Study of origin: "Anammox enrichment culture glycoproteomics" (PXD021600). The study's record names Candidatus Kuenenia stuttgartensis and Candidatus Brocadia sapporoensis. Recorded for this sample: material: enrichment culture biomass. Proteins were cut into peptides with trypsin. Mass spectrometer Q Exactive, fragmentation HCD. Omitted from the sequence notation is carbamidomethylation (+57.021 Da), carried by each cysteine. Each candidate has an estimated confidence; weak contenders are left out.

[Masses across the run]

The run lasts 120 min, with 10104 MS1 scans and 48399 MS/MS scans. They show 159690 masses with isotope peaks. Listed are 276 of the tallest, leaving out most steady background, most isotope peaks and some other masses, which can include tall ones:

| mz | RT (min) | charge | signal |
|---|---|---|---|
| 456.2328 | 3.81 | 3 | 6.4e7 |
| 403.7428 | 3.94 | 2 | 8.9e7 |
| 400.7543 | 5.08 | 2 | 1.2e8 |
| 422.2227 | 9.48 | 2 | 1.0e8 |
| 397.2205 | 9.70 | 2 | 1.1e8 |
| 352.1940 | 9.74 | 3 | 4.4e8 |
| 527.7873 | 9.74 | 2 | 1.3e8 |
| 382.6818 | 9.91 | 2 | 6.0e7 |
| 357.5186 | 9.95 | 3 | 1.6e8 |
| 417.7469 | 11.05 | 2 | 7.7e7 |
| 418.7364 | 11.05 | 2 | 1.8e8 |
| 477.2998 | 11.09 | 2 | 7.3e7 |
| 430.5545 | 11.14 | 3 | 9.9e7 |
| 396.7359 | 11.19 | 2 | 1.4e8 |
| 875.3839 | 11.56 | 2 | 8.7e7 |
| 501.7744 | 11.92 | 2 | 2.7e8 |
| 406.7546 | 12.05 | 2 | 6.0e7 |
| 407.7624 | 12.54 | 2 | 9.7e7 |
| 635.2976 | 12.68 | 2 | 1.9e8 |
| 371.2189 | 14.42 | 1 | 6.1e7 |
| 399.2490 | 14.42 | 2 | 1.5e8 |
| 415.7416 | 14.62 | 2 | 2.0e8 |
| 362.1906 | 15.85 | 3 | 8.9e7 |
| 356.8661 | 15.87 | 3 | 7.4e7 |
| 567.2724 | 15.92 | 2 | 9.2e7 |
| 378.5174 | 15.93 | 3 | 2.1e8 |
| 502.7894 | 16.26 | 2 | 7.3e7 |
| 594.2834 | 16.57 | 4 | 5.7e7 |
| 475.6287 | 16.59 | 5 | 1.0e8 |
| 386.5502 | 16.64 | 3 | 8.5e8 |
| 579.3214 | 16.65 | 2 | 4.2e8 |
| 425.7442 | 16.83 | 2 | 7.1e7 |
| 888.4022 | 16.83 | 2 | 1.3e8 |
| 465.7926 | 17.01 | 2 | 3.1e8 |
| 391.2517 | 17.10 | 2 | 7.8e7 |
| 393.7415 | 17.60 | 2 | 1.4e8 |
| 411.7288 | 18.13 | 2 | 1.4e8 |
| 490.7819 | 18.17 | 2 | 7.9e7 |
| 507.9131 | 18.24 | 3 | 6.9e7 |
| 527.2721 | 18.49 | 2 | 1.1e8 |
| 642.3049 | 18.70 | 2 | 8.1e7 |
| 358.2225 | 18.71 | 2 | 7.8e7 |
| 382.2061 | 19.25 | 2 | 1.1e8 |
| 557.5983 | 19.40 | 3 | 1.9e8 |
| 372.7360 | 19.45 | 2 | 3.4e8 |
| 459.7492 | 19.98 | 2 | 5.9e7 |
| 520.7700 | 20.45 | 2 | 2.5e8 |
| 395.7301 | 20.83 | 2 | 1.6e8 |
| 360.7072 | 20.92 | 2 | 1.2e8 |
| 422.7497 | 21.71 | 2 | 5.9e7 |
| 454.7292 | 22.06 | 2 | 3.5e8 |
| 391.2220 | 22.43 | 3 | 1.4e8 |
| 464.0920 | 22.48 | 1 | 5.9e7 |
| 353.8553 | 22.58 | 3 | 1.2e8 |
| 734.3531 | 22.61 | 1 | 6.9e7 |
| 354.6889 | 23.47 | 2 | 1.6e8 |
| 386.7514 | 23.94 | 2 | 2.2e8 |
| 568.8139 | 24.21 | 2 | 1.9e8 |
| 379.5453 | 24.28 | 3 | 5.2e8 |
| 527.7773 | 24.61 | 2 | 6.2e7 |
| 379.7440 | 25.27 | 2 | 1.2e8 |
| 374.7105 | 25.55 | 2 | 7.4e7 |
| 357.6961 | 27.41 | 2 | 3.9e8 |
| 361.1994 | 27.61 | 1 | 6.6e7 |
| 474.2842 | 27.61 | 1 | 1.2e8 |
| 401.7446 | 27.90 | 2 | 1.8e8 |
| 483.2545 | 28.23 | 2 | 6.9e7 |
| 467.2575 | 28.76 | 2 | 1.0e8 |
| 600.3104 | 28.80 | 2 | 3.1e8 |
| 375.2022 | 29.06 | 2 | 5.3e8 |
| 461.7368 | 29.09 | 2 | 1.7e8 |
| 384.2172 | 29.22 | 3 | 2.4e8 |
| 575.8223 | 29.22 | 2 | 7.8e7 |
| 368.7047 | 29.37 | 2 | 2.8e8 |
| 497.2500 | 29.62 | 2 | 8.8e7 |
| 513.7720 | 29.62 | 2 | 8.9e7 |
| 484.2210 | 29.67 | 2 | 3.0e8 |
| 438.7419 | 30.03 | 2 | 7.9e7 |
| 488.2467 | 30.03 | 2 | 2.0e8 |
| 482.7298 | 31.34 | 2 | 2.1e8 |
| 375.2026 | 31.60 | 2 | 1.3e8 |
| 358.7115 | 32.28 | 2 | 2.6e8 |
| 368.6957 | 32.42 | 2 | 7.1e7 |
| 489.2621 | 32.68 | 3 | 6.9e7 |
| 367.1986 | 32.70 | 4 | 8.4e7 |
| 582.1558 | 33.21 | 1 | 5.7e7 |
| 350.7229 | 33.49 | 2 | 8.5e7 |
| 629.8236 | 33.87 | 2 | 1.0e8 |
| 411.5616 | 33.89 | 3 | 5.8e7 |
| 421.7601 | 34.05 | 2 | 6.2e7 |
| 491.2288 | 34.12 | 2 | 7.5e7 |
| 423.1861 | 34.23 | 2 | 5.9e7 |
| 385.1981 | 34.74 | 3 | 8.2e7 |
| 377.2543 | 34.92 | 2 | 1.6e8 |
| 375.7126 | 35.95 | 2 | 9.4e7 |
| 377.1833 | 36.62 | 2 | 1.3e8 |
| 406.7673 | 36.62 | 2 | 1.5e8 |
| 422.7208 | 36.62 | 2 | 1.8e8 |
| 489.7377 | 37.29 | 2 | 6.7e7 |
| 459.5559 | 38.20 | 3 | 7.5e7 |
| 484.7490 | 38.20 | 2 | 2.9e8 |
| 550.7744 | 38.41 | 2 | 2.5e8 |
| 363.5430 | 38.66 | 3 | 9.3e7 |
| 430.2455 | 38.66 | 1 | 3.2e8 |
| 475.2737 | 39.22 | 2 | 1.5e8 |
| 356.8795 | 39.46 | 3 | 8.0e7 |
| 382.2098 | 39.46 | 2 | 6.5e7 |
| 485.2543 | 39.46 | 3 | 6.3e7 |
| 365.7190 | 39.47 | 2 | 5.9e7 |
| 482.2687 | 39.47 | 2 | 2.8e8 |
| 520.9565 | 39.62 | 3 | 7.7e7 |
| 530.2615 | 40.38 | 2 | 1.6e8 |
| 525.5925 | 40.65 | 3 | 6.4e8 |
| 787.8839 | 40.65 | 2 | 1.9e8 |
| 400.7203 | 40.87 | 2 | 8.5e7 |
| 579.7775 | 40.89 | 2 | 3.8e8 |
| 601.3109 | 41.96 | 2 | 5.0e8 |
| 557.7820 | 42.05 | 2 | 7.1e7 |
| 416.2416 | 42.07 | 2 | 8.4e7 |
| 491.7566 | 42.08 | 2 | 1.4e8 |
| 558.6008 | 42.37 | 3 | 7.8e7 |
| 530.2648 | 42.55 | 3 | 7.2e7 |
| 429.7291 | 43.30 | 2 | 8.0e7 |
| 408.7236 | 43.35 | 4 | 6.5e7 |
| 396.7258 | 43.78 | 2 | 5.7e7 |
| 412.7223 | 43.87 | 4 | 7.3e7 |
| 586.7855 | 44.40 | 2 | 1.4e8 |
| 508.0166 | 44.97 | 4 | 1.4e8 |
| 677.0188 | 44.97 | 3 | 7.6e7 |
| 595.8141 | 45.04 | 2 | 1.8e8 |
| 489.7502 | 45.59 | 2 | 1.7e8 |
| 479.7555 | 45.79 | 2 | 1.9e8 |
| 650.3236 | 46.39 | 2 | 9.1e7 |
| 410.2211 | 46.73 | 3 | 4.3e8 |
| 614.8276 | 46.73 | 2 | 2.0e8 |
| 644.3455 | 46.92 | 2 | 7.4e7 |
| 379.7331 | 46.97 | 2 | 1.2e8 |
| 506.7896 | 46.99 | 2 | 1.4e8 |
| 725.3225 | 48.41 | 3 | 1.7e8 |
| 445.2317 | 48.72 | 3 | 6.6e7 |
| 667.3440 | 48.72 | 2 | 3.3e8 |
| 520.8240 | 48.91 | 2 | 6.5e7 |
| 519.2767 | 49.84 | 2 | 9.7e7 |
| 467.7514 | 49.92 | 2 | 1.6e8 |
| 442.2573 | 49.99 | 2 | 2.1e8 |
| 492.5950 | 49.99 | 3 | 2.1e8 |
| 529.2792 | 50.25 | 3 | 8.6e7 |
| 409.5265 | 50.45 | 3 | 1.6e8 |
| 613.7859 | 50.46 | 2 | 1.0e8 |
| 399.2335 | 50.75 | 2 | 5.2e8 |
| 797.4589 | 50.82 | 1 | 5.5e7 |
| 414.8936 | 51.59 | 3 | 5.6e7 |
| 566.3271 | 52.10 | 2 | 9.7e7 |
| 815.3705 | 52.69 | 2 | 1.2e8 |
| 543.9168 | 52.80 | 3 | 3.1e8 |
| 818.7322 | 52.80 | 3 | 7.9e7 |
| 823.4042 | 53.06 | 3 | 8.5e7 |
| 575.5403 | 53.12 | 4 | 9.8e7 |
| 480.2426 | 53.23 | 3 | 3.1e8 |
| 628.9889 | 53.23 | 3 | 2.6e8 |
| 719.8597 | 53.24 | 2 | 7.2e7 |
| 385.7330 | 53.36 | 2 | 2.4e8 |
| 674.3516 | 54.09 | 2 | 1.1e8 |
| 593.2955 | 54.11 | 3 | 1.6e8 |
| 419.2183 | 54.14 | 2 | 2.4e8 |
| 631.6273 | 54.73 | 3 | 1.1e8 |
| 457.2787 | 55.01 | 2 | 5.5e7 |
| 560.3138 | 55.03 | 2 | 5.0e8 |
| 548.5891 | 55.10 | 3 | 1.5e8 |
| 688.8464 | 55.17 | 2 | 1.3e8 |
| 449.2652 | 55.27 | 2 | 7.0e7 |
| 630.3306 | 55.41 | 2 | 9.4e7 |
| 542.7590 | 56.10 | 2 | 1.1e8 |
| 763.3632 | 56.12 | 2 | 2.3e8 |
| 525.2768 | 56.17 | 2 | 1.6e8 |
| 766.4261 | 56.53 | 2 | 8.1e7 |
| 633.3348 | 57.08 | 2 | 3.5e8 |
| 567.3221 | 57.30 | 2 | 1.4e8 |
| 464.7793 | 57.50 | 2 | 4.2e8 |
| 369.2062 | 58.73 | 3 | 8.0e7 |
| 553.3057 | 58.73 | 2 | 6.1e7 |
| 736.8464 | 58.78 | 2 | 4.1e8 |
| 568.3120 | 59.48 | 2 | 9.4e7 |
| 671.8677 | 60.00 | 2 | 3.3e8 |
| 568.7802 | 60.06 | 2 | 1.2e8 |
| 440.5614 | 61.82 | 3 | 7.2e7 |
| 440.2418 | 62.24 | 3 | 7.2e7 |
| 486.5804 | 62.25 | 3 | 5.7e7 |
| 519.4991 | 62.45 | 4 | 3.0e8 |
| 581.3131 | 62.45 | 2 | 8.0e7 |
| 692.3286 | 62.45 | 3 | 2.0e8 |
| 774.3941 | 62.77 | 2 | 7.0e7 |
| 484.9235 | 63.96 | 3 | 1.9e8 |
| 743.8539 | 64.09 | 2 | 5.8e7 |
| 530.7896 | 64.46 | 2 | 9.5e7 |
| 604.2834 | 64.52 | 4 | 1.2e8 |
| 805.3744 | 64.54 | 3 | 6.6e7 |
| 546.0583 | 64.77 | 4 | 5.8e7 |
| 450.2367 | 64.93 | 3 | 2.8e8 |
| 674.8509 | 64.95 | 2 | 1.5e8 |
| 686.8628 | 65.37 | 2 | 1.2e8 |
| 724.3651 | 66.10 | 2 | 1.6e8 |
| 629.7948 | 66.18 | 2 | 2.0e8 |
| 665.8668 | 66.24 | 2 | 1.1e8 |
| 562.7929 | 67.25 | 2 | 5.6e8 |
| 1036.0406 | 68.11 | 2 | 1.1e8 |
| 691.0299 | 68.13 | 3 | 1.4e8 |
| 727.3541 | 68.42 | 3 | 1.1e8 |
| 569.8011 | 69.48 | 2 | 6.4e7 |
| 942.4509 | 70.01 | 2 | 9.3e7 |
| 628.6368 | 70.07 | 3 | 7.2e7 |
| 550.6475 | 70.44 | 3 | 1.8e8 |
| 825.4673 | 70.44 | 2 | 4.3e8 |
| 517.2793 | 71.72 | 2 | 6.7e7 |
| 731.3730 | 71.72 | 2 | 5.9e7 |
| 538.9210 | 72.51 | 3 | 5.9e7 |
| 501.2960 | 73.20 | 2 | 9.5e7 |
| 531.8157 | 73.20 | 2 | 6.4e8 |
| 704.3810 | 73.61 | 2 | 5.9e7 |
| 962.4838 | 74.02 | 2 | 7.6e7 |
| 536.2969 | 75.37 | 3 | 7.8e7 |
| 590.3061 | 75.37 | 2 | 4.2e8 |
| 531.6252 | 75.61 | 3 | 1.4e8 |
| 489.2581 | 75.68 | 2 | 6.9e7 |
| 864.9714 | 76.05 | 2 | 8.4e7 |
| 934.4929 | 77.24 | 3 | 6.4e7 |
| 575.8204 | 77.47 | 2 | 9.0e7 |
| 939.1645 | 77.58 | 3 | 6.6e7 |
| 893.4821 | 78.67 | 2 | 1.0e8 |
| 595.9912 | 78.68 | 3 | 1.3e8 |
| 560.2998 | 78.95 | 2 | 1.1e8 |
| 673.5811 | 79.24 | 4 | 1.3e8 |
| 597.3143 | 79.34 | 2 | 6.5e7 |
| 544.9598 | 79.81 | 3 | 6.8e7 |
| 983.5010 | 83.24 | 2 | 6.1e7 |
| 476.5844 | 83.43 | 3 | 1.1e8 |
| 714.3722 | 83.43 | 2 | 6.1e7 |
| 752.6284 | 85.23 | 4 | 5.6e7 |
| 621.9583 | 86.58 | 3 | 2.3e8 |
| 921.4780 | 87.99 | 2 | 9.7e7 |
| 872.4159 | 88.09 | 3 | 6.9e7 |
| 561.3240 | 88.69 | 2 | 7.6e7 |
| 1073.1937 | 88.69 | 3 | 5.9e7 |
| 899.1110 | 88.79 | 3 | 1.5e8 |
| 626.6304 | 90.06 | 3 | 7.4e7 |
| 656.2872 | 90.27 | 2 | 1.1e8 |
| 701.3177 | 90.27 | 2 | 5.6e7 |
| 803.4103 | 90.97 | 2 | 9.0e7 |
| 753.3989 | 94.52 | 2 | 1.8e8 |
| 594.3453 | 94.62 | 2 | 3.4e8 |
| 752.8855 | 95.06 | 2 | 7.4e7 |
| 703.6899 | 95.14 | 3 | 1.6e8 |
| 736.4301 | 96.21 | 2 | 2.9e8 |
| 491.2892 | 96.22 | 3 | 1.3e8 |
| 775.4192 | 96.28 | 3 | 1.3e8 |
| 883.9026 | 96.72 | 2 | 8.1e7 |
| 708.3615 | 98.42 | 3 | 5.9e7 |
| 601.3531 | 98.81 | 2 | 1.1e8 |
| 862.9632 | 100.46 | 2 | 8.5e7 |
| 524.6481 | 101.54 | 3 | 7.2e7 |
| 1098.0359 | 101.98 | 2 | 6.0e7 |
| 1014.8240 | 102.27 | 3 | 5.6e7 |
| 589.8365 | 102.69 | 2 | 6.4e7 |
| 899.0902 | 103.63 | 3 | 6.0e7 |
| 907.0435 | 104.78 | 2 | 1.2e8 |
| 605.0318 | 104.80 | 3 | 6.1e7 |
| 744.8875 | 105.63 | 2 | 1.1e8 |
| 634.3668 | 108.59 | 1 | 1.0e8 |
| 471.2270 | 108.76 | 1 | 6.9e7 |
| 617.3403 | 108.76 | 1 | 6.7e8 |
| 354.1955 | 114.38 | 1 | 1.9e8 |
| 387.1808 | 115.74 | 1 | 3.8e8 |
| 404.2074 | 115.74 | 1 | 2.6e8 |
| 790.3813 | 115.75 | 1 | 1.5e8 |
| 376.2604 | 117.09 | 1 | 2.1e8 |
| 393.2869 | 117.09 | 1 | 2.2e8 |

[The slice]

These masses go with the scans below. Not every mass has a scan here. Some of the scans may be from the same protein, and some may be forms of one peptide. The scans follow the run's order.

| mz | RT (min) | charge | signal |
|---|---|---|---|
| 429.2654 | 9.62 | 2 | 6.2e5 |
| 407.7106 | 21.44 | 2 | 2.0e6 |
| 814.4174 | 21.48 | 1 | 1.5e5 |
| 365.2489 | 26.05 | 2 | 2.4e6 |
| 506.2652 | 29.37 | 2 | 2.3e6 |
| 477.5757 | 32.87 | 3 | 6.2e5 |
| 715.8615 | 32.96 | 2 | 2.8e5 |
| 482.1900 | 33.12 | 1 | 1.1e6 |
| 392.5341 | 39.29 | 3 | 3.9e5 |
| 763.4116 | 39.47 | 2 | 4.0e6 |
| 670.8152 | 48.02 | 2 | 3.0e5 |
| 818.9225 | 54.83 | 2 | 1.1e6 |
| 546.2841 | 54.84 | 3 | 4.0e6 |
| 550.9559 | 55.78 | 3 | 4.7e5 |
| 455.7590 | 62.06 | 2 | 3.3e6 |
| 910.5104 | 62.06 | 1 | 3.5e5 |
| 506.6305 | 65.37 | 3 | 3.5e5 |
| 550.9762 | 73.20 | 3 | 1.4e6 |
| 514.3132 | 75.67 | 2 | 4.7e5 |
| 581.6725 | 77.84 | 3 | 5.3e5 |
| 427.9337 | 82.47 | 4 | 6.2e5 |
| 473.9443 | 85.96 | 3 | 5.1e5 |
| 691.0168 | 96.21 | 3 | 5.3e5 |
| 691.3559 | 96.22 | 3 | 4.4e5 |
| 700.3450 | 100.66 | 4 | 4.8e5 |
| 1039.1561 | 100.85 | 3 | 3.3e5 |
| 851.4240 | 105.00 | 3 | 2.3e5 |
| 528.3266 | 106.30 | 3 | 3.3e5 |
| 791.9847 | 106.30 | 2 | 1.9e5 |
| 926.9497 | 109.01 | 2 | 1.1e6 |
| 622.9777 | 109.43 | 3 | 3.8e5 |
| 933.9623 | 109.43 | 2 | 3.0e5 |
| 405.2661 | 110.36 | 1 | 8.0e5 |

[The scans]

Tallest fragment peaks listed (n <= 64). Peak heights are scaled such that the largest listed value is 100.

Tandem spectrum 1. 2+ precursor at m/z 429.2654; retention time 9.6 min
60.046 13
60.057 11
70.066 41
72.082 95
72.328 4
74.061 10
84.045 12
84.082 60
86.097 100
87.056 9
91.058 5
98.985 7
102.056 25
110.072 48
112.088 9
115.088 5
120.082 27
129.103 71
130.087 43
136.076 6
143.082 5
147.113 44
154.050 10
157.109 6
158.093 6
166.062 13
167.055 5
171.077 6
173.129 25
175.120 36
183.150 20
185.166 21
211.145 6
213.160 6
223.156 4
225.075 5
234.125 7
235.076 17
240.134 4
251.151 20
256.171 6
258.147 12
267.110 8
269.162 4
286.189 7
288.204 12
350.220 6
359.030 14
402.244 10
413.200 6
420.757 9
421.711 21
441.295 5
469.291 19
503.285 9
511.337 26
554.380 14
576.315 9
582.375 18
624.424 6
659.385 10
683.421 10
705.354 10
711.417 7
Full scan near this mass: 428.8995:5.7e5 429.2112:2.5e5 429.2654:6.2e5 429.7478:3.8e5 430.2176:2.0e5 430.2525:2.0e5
ID: RVNVLEK
Reliability: 0.35
Other candidates: none
Peak identities: y1 +K 147.113; b4 469.291; b5 +L 582.375; b6 +E 711.417; y1-H2O 129.103; y1-NH3 130.087; y2-H2O 258.147; y6-H2O 683.421; a4 441.295; a5 554.380; precursor-NH3^2 420.757; imm(V) 72.082; imm(E-H2O) 84.045; imm(K-NH3) 84.082; imm(L/I) 86.097; imm(N) 87.056; imm(E) 102.056; imm(R-NH3) 112.088

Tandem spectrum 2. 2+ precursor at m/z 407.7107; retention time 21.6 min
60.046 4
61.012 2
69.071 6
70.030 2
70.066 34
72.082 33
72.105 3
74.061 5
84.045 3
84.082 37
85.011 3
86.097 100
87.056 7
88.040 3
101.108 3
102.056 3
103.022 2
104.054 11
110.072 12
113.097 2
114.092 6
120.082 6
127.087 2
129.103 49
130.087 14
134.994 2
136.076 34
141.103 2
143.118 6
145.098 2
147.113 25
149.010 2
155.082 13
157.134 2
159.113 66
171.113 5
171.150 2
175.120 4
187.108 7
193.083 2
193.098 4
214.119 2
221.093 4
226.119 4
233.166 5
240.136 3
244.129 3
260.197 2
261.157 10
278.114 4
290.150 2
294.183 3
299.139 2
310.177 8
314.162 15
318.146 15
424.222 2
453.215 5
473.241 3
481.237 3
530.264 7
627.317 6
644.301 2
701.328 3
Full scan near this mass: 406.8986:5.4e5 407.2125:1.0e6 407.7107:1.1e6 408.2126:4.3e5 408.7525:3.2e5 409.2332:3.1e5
ID: IGYGYNK
Reliability: 0.99
Other candidates: none
Peak identities: y1 +K 147.113; y2 +N 261.157; y3 +Y 424.222; y4 +G 481.237; y5 +Y 644.301; y6 +G 701.328; b2 +IG 171.113; y1-H2O 129.103; y1-NH3 130.087; y2-NH3 244.129; a2 143.118; int. GYG 278.114; imm(K-NH3) 84.082; imm(L/I) 86.097; imm(N) 87.056; imm(K) 101.108; imm(Y) 136.076

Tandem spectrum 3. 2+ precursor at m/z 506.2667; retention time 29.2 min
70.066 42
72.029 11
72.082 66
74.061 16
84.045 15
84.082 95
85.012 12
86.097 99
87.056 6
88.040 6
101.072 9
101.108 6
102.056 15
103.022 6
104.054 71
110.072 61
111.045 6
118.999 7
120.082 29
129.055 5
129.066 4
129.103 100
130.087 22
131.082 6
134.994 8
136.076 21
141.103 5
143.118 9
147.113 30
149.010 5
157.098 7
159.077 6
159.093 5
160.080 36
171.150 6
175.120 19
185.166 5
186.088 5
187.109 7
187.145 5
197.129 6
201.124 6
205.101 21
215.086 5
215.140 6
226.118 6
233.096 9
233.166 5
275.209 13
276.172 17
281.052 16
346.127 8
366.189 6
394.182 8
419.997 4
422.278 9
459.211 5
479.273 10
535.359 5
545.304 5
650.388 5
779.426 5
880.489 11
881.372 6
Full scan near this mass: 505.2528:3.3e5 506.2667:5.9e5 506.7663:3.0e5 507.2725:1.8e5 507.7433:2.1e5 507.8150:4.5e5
ID: MTEDIFKK
Reliability: 0.99
Other candidates: none
Peak identities: y1 +K 147.113; y2 +K 275.209; y3 +F 422.278; y4 +I 535.359; y5 +D 650.388; y6 +E 779.426; y7 +T 880.489; b2 +MT 233.096; y1-H2O 129.103; y1-NH3 130.087; b2-H2O 215.086; a2 205.101; int. TED 346.127; int. TEDI 459.211; imm(T) 74.061; imm(E-H2O) 84.045; imm(K-NH3) 84.082; imm(L/I) 86.097; imm(D) 88.040; imm(K) 101.108; imm(E) 102.056; imm(M) 104.054; imm(F) 120.082

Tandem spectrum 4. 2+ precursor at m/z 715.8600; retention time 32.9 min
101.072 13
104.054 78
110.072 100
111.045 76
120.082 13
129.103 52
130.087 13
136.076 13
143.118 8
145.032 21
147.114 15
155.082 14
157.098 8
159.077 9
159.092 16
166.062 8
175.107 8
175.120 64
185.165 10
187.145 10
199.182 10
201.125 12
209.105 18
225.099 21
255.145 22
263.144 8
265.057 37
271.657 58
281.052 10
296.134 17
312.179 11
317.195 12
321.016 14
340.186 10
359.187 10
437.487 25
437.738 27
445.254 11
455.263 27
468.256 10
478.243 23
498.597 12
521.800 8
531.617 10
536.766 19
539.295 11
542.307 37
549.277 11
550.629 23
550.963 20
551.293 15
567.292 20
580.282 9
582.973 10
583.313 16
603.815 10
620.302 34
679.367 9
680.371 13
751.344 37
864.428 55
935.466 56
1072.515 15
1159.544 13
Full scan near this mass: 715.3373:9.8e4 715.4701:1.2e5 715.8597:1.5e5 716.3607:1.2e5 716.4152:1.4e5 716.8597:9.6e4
ID: TGISHALMGSTAER
Reliability: 0.99
Other candidates: none
Peak identities: y1 +R 175.120; y6 620.302; y7 +M 751.344; y8 +L 864.428; y9 +A 935.466; y10 +H 1072.515; y10^2 536.766; y11^2 +S 580.282; b2 +TG 159.077; b6 567.292; b7 +L 680.371; b10^2 +MGS 478.243; b6-H2O 549.277; a6 539.295; int. IS 201.125; int. HA 209.105; int. SH 225.099; int. SHA 296.134; imm(M) 104.054; imm(H) 110.072

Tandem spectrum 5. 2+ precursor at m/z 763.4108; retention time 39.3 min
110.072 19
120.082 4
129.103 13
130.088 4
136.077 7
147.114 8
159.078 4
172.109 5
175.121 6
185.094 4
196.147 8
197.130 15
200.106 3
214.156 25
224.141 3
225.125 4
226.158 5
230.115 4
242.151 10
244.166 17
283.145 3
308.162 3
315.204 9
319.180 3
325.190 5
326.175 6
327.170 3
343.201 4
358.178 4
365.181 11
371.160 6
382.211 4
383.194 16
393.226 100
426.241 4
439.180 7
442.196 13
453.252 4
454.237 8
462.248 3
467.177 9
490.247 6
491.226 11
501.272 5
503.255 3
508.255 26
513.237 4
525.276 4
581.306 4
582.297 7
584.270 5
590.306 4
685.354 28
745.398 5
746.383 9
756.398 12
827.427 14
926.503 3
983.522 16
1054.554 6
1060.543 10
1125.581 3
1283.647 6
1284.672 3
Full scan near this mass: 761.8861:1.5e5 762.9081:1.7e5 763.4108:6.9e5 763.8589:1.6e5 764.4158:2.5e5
ID: QLTGAAGVAAPSGEAPK at M+1
Reliability: 0.99
Other candidates: none
Peak identities: y1 +K 147.114; y2 +P 244.166; y3 +A 315.204; y5 +GE 501.272; y7 +PS 685.354; y8 +A 756.398; y9 +A 827.427; y10 +V 926.503; y11 +G 983.522; y12 +A 1054.554; y13 +A 1125.581; y15 +TG 1283.647; b2 +QL 242.151; b3 +T 343.201; y1-H2O 129.103; y1-NH3 130.088; y4-H2O 426.241; b2-H2O 224.141; b2-NH3 225.125; b3-H2O 325.190; b3-NH3 326.175; b4-H2O 382.211; b4-NH3 383.194; b5-H2O 453.252; b5-NH3 454.237; b6-NH3 525.276; b7-H2O 581.306; b7-NH3 582.297; a2 214.156; int. TG 159.078; int. PS 185.094; int. GAA 200.106; int. TGA 230.115; int. AAPS 327.170; int. PSGE 371.160; int. PSGEA 442.196

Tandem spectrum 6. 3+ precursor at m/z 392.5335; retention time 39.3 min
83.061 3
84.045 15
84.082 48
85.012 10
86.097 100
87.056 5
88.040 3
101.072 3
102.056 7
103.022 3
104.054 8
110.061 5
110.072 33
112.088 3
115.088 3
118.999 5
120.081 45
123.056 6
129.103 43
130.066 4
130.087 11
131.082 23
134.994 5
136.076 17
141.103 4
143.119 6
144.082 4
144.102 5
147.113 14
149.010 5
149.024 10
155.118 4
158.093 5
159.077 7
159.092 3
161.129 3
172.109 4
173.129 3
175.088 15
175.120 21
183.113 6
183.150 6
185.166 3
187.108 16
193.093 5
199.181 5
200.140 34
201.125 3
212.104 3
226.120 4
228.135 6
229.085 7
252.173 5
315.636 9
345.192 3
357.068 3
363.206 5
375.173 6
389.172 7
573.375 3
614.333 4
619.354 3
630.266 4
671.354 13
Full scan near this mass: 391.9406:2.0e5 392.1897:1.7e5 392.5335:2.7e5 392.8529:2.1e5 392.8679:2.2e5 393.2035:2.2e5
ID: HPEHEFVIPA
Reliability: 0.80
Other candidates: none
Peak identities: y2 +PA 187.108; b5 630.266; b5^2 315.636; b6^2 +F 389.172; imm(E-H2O) 84.045; imm(L/I) 86.097; imm(E) 102.056; imm(H) 110.072; imm(F) 120.081

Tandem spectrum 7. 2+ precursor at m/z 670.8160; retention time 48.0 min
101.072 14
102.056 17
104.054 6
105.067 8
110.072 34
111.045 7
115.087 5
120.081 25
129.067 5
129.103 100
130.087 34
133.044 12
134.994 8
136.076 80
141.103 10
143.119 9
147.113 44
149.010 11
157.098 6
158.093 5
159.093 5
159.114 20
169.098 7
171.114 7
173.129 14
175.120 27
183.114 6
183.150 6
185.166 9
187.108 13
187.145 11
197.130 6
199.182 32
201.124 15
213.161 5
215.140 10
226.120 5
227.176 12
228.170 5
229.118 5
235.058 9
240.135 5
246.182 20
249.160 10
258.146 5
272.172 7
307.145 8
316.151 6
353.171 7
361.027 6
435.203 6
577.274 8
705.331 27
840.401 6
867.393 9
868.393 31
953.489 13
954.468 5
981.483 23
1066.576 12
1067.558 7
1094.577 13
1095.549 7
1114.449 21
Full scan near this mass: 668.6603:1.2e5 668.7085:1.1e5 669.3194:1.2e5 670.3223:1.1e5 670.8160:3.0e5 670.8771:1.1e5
ID: LISCSEEEAFR
Reliability: 0.90
Other candidates: none
Peak identities: y1 +R 175.120; y7 867.393; y9 +SC 1114.449; b2 +LI 227.176; y1-NH3 158.093; a2 199.182; imm(E) 102.056; imm(F) 120.081; imm(C(cam)) 133.044
Likely co-fragmented peptide: RGEYAQYIIVK, charge 2, m/z 670.37; its peaks: y1 147.113; y2 246.182; b5 577.274; b6 705.331; b7 868.393; b8 981.483

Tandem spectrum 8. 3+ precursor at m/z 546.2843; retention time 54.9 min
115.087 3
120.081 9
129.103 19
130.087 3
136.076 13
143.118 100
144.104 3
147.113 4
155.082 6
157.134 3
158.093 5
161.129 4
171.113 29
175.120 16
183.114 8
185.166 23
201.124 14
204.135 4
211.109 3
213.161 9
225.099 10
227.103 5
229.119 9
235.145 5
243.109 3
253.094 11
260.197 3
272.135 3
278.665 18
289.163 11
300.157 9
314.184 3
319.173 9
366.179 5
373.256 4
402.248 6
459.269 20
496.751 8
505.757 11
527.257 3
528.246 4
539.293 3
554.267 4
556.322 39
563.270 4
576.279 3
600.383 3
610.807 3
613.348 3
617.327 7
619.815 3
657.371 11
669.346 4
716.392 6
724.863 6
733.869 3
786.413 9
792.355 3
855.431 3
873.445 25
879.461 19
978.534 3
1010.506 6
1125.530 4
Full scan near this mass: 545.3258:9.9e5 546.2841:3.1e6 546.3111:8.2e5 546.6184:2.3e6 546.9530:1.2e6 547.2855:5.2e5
ID: GIEVLDHSETPGLGGR
Reliability: 0.99
Other candidates: none
Peak identities: y1 +R 175.120; y3 +GG 289.163; y4 +L 402.248; y5 +G 459.269; y6 +P 556.322; y6^2 278.665; y7 +T 657.371; y8 +E 786.413; y9 +S 873.445; y10 +H 1010.506; y10^2 505.757; y11 +D 1125.530; y11^2 563.270; y12^2 +L 619.815; y13^2 +V 669.346; y14^2 +E 733.869; b2 +GI 171.113; b3 +E 300.157; y1-NH3 158.093; y3-NH3 272.135; y6-NH3 539.293; y9-H2O 855.431; y10-H2O^2 496.751; y11-H2O^2 554.267; y12-H2O^2 610.807; y14-H2O^2 724.863; a2 143.118; int. PG 155.082; int. VL-CO 185.166; int. EV-CO 201.124; int. EV-H2O 211.109; int. VL 213.161; int. HS 225.099; int. EV 229.119; int. DH 253.094; int. LDH 366.179

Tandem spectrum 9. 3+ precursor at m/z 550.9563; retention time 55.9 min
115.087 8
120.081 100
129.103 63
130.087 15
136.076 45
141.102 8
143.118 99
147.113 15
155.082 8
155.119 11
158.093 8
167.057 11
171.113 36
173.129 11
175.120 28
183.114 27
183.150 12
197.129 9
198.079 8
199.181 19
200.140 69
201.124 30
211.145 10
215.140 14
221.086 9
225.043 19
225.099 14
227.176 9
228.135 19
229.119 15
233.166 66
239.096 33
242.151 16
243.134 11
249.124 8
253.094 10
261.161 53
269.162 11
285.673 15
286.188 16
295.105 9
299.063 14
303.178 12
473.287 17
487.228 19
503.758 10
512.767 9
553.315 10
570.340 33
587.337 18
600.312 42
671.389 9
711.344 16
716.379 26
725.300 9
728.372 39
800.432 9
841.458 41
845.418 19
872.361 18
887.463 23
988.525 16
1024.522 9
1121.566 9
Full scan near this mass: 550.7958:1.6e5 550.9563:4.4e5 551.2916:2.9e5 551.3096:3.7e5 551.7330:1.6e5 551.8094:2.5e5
ID: none found

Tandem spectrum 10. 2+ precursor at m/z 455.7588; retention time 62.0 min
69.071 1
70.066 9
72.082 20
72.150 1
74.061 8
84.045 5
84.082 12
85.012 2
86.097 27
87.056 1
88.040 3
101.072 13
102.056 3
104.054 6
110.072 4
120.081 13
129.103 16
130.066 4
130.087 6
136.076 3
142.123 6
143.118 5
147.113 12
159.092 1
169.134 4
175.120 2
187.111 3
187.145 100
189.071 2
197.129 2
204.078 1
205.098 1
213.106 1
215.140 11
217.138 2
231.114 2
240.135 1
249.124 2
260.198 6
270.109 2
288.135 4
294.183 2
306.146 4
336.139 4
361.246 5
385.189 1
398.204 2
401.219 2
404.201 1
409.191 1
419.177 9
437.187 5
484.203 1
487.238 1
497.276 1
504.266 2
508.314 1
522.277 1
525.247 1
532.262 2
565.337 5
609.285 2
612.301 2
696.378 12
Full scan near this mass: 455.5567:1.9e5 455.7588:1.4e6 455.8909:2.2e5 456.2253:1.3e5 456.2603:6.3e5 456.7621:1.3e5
ID: TIMGFTIK
Reliability: 0.99
Other candidates: none
Peak identities: y1 +K 147.113; y2 +I 260.198; y3 +T 361.246; y4 +F 508.314; y5 +G 565.337; y6 +M 696.378; b2 +TI 215.140; y1-H2O 129.103; y1-NH3 130.087; b2-H2O 197.129; b4-H2O 385.189; b5-H2O 532.262; a1 74.061; a2 187.145; int. MG 189.071; int. GF 205.098; int. FT-H2O 231.114; int. FT 249.124; int. GFT-H2O 288.135; int. GFT 306.146; int. MGF 336.139; int. MGFT 437.187; imm(K-NH3) 84.082; imm(L/I) 86.097; imm(M) 104.054; imm(F) 120.081

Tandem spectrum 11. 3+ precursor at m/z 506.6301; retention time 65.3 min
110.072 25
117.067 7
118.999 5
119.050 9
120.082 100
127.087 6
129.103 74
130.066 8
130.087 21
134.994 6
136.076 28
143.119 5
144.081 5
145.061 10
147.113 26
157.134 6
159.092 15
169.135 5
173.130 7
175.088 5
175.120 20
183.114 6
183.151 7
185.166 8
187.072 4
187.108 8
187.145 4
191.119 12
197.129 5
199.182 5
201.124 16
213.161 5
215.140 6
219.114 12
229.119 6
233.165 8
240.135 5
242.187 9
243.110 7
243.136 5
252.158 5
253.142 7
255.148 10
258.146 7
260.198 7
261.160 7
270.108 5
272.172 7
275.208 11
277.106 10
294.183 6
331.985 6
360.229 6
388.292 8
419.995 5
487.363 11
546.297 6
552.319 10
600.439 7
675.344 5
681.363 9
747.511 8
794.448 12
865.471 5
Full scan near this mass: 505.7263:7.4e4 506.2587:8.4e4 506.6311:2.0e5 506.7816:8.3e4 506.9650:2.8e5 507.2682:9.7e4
ID: SGNQVEGVFLVLKK
Reliability: 0.99
Other candidates: none
Peak identities: y1 +K 147.113; y2 +K 275.208; y3 +L 388.292; y4 +V 487.363; y5 +L 600.439; y6 +F 747.511; b2 +SG 145.061; y1-H2O 129.103; y1-NH3 130.087; a2 117.067; int. VFL 360.229; imm(F) 120.082

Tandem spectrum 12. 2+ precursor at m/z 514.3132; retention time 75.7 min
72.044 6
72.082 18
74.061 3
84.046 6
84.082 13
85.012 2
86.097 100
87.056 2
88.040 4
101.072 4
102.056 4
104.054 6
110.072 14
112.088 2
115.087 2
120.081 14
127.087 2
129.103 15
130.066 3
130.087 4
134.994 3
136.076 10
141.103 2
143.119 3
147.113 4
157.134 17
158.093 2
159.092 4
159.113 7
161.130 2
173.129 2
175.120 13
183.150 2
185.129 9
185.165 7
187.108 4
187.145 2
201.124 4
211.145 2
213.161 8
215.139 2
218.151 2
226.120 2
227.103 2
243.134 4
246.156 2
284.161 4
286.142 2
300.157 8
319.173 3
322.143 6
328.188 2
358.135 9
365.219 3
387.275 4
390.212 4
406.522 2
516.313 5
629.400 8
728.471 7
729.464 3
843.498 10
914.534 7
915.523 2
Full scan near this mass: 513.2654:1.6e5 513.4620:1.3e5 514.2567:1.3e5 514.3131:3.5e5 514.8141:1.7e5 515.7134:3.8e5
ID: IADVLELVR
Reliability: 0.99
Other candidates: none
Peak identities: y1 +R 175.120; y3 +LV 387.275; y4 +E 516.313; y5 +L 629.400; y6 +V 728.471; y7 +D 843.498; y8 +A 914.534; b2 +IA 185.129; b3 +D 300.157; y1-NH3 158.093; a2 157.134; int. VL-CO 185.165; int. VL 213.161; int. LE-CO 215.139; int. LE 243.134; int. ADV 286.142; int. DVL 328.188; imm(V) 72.082; imm(E-H2O) 84.046; imm(L/I) 86.097; imm(D) 88.040; imm(E) 102.056; imm(R-NH3) 112.088

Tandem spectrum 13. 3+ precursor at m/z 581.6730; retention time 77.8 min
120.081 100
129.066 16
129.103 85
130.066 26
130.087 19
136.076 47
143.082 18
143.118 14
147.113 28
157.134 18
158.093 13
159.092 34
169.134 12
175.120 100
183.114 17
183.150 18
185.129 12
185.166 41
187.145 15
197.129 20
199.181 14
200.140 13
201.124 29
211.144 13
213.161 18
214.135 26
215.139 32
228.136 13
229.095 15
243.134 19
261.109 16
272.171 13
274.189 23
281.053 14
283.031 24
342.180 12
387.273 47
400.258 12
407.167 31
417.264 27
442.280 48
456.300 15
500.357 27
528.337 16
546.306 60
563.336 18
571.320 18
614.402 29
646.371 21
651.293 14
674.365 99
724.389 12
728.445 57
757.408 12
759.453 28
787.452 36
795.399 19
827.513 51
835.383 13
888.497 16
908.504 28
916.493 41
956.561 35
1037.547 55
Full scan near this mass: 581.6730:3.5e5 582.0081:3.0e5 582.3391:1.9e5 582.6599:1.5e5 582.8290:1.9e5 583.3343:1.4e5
ID: RFLEQIEVNNIIVR
Reliability: 0.99
Other candidates: none
Peak identities: y1 +R 175.120; y2 +V 274.189; y3 +I 387.273; y4 +I 500.357; y5 +N 614.402; y6 +N 728.445; y7 +V 827.513; y8 +E 956.561; b3 +RFL 417.264; b4 +E 546.306; b5 +Q 674.365; b6 +I 787.452; b7 +E 916.493; y1-NH3 158.093; a5 646.371; a6 759.453; a7 888.497; int. IV-CO 185.166; int. NI-CO 200.140; int. IV 213.161; int. LE-CO 215.139; int. NI 228.136; int. NN 229.095; int. LE 243.134; int. NNI 342.180; imm(F) 120.081

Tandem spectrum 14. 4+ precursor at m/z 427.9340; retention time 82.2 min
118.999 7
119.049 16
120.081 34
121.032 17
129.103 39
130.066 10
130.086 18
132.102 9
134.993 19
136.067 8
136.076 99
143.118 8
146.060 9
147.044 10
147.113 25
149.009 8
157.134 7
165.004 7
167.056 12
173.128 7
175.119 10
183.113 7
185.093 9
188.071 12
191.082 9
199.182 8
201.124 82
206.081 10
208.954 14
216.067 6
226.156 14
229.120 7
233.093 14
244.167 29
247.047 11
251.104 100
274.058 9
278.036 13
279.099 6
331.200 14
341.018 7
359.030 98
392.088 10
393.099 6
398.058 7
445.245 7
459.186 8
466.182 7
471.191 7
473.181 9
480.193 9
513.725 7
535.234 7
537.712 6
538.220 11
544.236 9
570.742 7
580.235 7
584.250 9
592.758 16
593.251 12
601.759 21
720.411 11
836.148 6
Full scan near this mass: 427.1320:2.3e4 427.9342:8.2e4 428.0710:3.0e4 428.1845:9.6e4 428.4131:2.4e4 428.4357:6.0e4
ID: no peptide assigned

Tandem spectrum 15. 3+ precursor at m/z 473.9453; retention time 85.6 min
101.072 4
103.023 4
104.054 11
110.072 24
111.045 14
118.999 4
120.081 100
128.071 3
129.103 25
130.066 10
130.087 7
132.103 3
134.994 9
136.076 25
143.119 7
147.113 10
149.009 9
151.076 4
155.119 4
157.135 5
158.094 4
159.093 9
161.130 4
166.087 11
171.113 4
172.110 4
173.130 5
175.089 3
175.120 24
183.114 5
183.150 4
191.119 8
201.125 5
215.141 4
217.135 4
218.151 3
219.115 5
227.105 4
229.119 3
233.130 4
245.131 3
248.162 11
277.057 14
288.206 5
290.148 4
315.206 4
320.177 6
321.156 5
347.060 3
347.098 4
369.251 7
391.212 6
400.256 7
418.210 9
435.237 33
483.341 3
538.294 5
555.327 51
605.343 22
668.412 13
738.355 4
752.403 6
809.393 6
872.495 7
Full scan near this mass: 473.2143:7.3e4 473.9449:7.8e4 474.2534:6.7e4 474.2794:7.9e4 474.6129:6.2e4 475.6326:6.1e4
ID: RAVLDIFGIPYR
Reliability: 0.99
Other candidates: none
Peak identities: y1 +R 175.120; y3 +PY 435.237; y5 +GI 605.343; b5 555.327; b6 +I 668.412; b8 +FG 872.495; y1-NH3 158.094; y2-NH3 321.156; y3-NH3 418.210; int. AV-CO 143.119; int. AV 171.113; int. LD-CO 201.125; int. LD 229.119; imm(F) 120.081; imm(Y) 136.076

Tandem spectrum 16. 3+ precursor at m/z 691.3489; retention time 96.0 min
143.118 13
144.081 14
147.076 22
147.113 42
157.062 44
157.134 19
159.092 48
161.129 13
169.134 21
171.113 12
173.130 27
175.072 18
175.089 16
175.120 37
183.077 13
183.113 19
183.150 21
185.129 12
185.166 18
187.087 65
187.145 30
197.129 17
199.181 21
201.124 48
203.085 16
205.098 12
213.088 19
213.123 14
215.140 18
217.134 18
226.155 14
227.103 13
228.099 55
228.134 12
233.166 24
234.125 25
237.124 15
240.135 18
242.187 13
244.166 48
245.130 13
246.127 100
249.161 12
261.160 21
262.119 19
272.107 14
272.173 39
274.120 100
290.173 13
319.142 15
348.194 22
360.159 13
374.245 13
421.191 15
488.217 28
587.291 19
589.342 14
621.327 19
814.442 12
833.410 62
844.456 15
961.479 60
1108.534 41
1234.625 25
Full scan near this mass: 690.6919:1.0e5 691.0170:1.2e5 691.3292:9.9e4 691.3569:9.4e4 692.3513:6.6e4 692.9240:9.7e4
ID: SSAMSLFICLKPDMETLK at M+1
Reliability: 0.75
Other candidates: none
Peak identities: y1 +K 147.113; y5 621.327; y7 +PD 833.410; y10 +CLK 1234.625; b2 +SS 175.072; y2-H2O 242.187; b2-H2O 157.062; b3-H2O 228.099; a2 147.076

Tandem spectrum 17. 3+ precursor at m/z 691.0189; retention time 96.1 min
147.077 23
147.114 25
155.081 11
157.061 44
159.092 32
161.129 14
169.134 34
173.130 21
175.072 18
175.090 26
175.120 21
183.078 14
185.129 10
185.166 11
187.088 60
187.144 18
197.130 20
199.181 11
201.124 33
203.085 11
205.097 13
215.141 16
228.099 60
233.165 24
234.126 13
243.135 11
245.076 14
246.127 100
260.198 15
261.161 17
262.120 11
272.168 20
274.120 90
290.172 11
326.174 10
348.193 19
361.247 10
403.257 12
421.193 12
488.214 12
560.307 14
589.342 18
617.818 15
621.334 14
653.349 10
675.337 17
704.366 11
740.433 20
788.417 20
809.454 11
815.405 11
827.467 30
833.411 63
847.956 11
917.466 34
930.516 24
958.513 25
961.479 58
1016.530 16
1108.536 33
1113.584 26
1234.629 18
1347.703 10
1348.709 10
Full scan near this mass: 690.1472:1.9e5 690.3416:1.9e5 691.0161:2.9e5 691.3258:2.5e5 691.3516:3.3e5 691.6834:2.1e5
ID: SSAMSLFICLKPDMETLK
Reliability: 0.99
Other candidates: none
Peak identities: y1 +K 147.114; y2 +L 260.198; y3 +T 361.247; y5 +ME 621.334; y7 +PD 833.411; y10 +CLK 1234.629; y10^2 617.818; y11 +I 1347.703; y14^2 +SLF 847.956; b2 +SS 175.072; y7-H2O 815.405; b2-H2O 157.061; b3-H2O 228.099; a2 147.077; int. SLF 348.193; int. FIC 421.193; y11+i 1348.709

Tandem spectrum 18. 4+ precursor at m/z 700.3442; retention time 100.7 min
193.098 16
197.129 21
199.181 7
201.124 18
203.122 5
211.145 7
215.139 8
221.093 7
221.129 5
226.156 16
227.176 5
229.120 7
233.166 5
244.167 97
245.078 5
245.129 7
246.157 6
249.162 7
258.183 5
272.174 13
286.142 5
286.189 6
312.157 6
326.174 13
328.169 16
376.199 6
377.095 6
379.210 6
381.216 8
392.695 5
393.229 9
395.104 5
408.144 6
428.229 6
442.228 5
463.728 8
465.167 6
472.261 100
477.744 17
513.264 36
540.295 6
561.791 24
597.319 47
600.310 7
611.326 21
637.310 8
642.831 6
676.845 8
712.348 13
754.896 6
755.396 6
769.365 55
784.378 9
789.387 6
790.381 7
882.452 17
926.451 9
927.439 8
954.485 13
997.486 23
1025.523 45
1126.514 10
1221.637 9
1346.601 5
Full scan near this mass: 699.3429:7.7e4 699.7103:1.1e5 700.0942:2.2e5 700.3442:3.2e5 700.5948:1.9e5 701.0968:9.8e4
ID: VHREDFVAAPVMVGYEDLGDGFFAR at M+1
Reliability: 0.99
Other candidates: none
Peak identities: y2 +AR 246.157; y3 +F 393.229; y4 +F 540.295; y5 +G 597.319; y6 +D 712.348; y7 +G 769.365; y8 +L 882.452; y9 +D 997.486; y10 +E 1126.514; y12 +GY 1346.601; b5 637.310; b6 +F 784.378; b6^2 392.695; b7^2 +V 442.228; b8 +A 954.485; b8^2 477.744; b9 +A 1025.523; b9^2 513.264; b10^2 +P 561.791; b11 +V 1221.637; b11^2 611.326; b12^2 +M 676.845; b14^2 +VG 754.896; y3-NH3 376.199; int. GY-CO 193.098; int. PV 197.129; int. DL-CO 201.124; int. GY 221.093; int. DL 229.120; int. ED 245.078; int. DLG 286.142; int. PVM 328.169; int. YED 408.144; int. GYED 465.167; b14^2+i 755.396

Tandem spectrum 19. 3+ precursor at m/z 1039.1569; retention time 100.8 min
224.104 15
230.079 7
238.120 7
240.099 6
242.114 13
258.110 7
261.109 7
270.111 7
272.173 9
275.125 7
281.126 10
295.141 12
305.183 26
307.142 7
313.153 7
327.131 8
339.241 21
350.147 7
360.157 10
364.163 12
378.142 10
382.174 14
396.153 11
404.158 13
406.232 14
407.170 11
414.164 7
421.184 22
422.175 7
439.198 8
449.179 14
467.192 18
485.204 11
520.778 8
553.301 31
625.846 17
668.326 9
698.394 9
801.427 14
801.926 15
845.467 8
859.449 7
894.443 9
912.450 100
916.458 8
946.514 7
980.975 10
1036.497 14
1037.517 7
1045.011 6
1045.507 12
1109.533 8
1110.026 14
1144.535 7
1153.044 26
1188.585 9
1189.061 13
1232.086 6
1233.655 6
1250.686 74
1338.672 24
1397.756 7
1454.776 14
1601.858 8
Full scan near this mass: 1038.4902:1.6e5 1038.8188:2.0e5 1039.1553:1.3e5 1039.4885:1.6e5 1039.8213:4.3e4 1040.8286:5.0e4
ID: EGRGDGPSAAEQEDDFGFPIKPFDFTTGK
Reliability: 0.99
Other candidates: none
Peak identities: y3 +TGK 305.183; y4 +T 406.232; y5 +F 553.301; y6 +D 668.326; y8 +PF 912.450; y9^2 +K 520.778; y11 +PI 1250.686; y11^2 625.846; y12 +F 1397.756; y13 +G 1454.776; y14 +F 1601.858; y14^2 801.427; y16^2 +DD 916.458; y17^2 +E 980.975; y18^2 +Q 1045.011; y19^2 +E 1109.533; y8-H2O 894.443; y11-NH3 1233.655; y18-NH3^2 1036.497; int. GPS-H2O 224.104; int. GDG 230.079; int. EQ-H2O 240.099; int. GPS 242.114; int. EQ 258.110; int. DGP 270.111; int. GPSA 313.153; int. GDGP 327.131; int. PIK 339.241; int. PFD 360.157; int. DFGF 467.192; int. PIKPFD 698.394; y14^2+i 801.926; y18^2+i 1045.507; y19^2+i 1110.026

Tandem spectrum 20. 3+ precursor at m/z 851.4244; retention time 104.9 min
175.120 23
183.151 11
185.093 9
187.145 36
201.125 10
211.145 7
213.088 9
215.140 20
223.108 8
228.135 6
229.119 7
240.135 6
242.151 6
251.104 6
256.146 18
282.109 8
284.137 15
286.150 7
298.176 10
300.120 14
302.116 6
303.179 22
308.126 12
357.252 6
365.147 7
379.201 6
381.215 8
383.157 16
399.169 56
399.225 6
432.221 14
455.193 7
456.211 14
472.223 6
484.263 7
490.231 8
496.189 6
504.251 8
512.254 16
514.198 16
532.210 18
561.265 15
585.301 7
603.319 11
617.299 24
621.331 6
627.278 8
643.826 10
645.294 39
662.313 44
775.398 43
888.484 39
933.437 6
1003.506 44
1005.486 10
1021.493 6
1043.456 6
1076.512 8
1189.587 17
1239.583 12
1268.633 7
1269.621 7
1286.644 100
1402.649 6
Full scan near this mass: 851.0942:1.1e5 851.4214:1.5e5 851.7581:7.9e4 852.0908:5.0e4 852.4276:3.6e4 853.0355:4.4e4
ID: TVSYGVPNSTM(+15.99)IPWDILTEEQR
Reliability: 0.99
Other candidates: none
Peak identities: y1 +R 175.120; y2 +Q 303.179; y3 +E 432.221; y4 +E 561.265; y5 +T 662.313; y6 +L 775.398; y7 +I 888.484; y8 +D 1003.506; y9 +W 1189.587; y10 +P 1286.644; y10^2 643.826; b2 +TV 201.125; y2-NH3 286.150; y6-H2O^2 379.201; y10-H2O 1268.633; y10-NH3 1269.621; b5-H2O 490.231; int. IP-CO 183.151; int. LT-CO 187.145; int. IP 211.145; int. LT 215.140; int. SY-CO 223.108; int. DI 229.119; int. SY 251.104; int. WD 302.116; int. SYG 308.126; int. PWD 399.169; int. IPWD 512.254

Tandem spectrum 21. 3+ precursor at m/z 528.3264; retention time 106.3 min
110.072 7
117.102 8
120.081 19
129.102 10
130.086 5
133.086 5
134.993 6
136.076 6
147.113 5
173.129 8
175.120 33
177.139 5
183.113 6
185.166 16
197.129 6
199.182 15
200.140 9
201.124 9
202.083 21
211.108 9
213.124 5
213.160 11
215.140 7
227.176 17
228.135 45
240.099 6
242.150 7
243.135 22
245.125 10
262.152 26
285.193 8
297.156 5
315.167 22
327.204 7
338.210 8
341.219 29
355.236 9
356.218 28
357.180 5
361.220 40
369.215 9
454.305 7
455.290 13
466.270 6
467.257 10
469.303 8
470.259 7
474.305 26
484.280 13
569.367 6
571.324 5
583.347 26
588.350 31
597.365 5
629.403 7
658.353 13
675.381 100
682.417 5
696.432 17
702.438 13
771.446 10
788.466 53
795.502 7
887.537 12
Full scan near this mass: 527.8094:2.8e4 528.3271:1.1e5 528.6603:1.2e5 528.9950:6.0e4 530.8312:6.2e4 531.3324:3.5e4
ID: VQLLEIVISNLVSR
Reliability: 0.99
Other candidates: none
Peak identities: y1 +R 175.120; y2 +S 262.152; y3 +V 361.220; y4 +L 474.305; y5 +N 588.350; y6 +S 675.381; y7 +I 788.466; y8 +V 887.537; b2 +VQ 228.135; b3 +L 341.219; b4 +L 454.305; b5 +E 583.347; b6 +I 696.432; b7 +V 795.502; y2-NH3 245.125; y5-NH3 571.324; y6-NH3 658.353; y7-NH3 771.446; b2-NH3 211.108; a2 200.140; int. IS-CO 173.129; int. IS-H2O 183.113; int. IV-CO 185.166; int. LL-CO 199.182; int. IS 201.124; int. SN 202.083; int. IV 213.160; int. LE-CO 215.140; int. LL 227.176; int. QL 242.150; int. LE 243.135; int. ISN-H2O 297.156; int. ISN 315.167; int. NLV 327.204; int. LLE-H2O 338.210; int. QLL 355.236; int. LLE 356.218; int. LEIV 455.290; int. LLEI 469.303; int. QLLE 484.280

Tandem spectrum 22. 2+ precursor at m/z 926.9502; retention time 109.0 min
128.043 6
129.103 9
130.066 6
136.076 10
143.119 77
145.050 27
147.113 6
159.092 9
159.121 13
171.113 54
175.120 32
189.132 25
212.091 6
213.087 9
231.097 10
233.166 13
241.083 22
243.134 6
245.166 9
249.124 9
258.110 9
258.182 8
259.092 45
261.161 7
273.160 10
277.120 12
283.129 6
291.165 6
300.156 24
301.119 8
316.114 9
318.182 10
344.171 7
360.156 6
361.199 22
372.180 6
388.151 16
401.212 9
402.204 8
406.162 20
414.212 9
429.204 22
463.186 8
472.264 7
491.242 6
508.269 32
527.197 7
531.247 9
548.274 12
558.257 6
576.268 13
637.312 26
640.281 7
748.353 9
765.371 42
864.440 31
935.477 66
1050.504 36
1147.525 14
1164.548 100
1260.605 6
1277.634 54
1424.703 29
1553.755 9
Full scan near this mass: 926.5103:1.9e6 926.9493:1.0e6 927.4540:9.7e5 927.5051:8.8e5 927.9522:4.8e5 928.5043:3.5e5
ID: GIEEFINDAVQEFWR
Reliability: 0.99
Other candidates: none
Peak identities: y1 +R 175.120; y2 +W 361.199; y3 +F 508.269; y4 +E 637.312; y5 +Q 765.371; y6 +V 864.440; y7 +A 935.477; y8 +D 1050.504; y9 +N 1164.548; y10 +I 1277.634; y11 +F 1424.703; y12 +E 1553.755; b2 +GI 171.113; b3 +E 300.156; b4 +E 429.204; b5 +F 576.268; y2-NH3 344.171; y3-NH3 491.242; y9-NH3 1147.525; y10-NH3 1260.605; b5-H2O 558.257; a2 143.119; a5 548.274; int. EE-CO 231.097; int. FI-CO 233.166; int. EE-H2O 241.083; int. IE 243.134; int. EF-CO 249.124; int. QE 258.110; int. EE 259.092; int. FI 261.161; int. EF 277.120; int. IEE 372.180; int. EEF-H2O 388.151; int. EEF 406.162; imm(W) 159.092

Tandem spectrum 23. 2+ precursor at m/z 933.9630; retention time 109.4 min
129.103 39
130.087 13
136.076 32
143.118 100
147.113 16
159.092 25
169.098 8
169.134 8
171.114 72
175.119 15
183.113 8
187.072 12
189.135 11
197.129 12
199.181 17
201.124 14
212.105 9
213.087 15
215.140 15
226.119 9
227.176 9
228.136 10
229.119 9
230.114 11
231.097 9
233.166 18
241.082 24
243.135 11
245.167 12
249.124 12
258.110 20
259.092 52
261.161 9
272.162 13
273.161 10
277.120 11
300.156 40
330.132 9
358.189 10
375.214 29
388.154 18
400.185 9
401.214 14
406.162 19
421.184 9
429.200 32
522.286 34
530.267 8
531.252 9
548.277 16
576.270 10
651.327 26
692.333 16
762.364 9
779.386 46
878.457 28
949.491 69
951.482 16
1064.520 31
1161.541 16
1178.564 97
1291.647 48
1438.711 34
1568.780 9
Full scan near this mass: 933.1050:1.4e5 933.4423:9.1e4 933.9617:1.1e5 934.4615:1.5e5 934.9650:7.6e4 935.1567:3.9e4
Relative to scan 22, this peptide measures about 14.03 Da heavier. Shared peaks include scan 22's b2, b3, b4 and b5. Shifted by that mass: scan 22's y3 to 522.286, y4 to 651.327, y5 to 779.386, y6 to 878.457, y7 to 949.491.
ID: GIEEFINDAVQEFWR(+14.02)
Reliability: 0.85
Other candidates: none
Peak identities: y1 +R(+14.02) 189.135; y2 +W 375.214; y3 +F 522.286; y4 +E 651.327; y5 +Q 779.386; y6 +V 878.457; y7 +A 949.491; y8 +D 1064.520; y9 +N 1178.564; y10 +I 1291.647; y11 +F 1438.711; b2 +GI 171.114; b3 +E 300.156; b4 +E 429.200; b5 +F 576.270; y2-NH3 358.189; y5-NH3 762.364; y9-NH3 1161.541; a2 143.118; a3 272.162; a5 548.277; int. DA 187.072; int. IE-CO 215.140; int. IN 228.136; int. QE-CO 230.114; int. EE-CO 231.097; int. FI-CO 233.166; int. EE-H2O 241.082; int. IE 243.135; int. EF-CO 249.124; int. QE 258.110; int. EE 259.092; int. FI 261.161; int. EF 277.120; int. EEF-H2O 388.154; int. NDAV 400.185; int. EEF 406.162; imm(W) 159.092

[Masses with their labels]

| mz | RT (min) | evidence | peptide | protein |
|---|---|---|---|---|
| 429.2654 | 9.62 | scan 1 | RVNVLEK (only a guess) | Uncharacterized protein (Q1PYG6), if the peptide is right |
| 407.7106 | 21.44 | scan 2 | IGYGYNK | NqrC |
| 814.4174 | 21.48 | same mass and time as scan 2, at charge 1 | IGYGYNK | NqrC |
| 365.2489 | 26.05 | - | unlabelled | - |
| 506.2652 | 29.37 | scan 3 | MTEDIFKK | NqrC |
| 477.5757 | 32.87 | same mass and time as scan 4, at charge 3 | TGISHALMGSTAER | Universal stress protein (Q1PXH6) |
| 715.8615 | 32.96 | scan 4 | TGISHALMGSTAER | Universal stress protein (Q1PXH6) |
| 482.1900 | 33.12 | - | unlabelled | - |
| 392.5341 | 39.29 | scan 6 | HPEHEFVIPA (uncertain) | Universal stress protein (Q1PXH6), if the peptide is right |
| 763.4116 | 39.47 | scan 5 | QLTGAAGVAAPSGEAPK at M+1 | Uncharacterized protein (Q1PYG6) |
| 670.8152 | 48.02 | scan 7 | LISCSEEEAFR | gph |
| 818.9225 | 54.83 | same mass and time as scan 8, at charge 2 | GIEVLDHSETPGLGGR | NqrC |
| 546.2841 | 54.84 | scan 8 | GIEVLDHSETPGLGGR | NqrC |
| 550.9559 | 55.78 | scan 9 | unlabelled | - |
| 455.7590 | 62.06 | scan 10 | TIMGFTIK | NqrC |
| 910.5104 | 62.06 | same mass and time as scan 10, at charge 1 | TIMGFTIK | NqrC |
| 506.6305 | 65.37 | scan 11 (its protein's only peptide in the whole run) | SGNQVEGVFLVLKK | yhaM (rests on one peptide) |
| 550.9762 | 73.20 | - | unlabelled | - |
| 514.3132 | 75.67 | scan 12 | IADVLELVR | gph |
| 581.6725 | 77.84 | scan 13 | RFLEQIEVNNIIVR | Universal stress protein (Q1PXH6) |
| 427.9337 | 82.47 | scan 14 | unlabelled | - |
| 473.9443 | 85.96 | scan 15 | RAVLDIFGIPYR | NqrC |
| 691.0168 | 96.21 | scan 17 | SSAMSLFICLKPDMETLK | NqrC |
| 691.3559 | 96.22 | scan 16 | SSAMSLFICLKPDMETLK at M+1 (uncertain) | NqrC, if the peptide is right |
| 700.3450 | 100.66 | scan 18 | VHREDFVAAPVMVGYEDLGDGFFAR at M+1 | Uncharacterized protein (Q1PYG6) |
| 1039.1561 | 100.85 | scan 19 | EGRGDGPSAAEQEDDFGFPIKPFDFTTGK | Cytochrome c domain-containing protein (A0A1V6M0T7) |
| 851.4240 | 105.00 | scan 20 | TVSYGVPNSTM(+15.99)IPWDILTEEQR | Cytochrome c domain-containing protein (A0A1V6M0T7) |
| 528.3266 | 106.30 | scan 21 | VQLLEIVISNLVSR | Uncharacterized protein (Q1PYG6) |
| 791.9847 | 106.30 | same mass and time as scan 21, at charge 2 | VQLLEIVISNLVSR | Uncharacterized protein (Q1PYG6) |
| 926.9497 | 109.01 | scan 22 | GIEEFINDAVQEFWR | NqrC |
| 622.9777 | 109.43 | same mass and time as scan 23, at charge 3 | GIEEFINDAVQEFWR(+14.02) | NqrC |
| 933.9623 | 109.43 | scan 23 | GIEEFINDAVQEFWR(+14.02) | NqrC |
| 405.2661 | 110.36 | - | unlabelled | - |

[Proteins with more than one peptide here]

- Scans 2, 3, 8, 10, 15, 17, 22 and 23: 7 peptides of Putative Na(+)-translocating NADH-quinone reductase subunit C (NqrC, Q1Q256, Kuenenia stuttgartiensis). These scans cover residues 46-57, 62-69, 121-169 and 206-220 of its 227 residues. Scan 16 may belong here too.
- Scans 4 and 13: 2 peptides of Universal stress protein (KsCSTR_42110, Q1PXH6, Kuenenia stuttgartiensis). These scans cover residues 79-92 and 119-132 of its 155 residues. Scan 6 may belong here too.
- Scans 5, 18 and 21: 3 peptides of Uncharacterized protein (KsCSTR_11410, Q1PYG6, Kuenenia stuttgartiensis). These scans cover residues 30-43, 57-73 and 80-104 of its 185 residues. Scan 1 may belong here too.
- Scans 7 and 12: 2 peptides of Phosphoglycolate phosphatase (gph, Q1Q7N3, Kuenenia stuttgartiensis). These scans cover residues 50-60 and 232-240 of its 243 residues.
- Scans 19 and 20: 2 peptides of Cytochrome c domain-containing protein (BIY37_05455, A0A1V6M0T7, Candidatus Brocadia). These scans cover residues 102-123 and 179-207 of its 260 residues.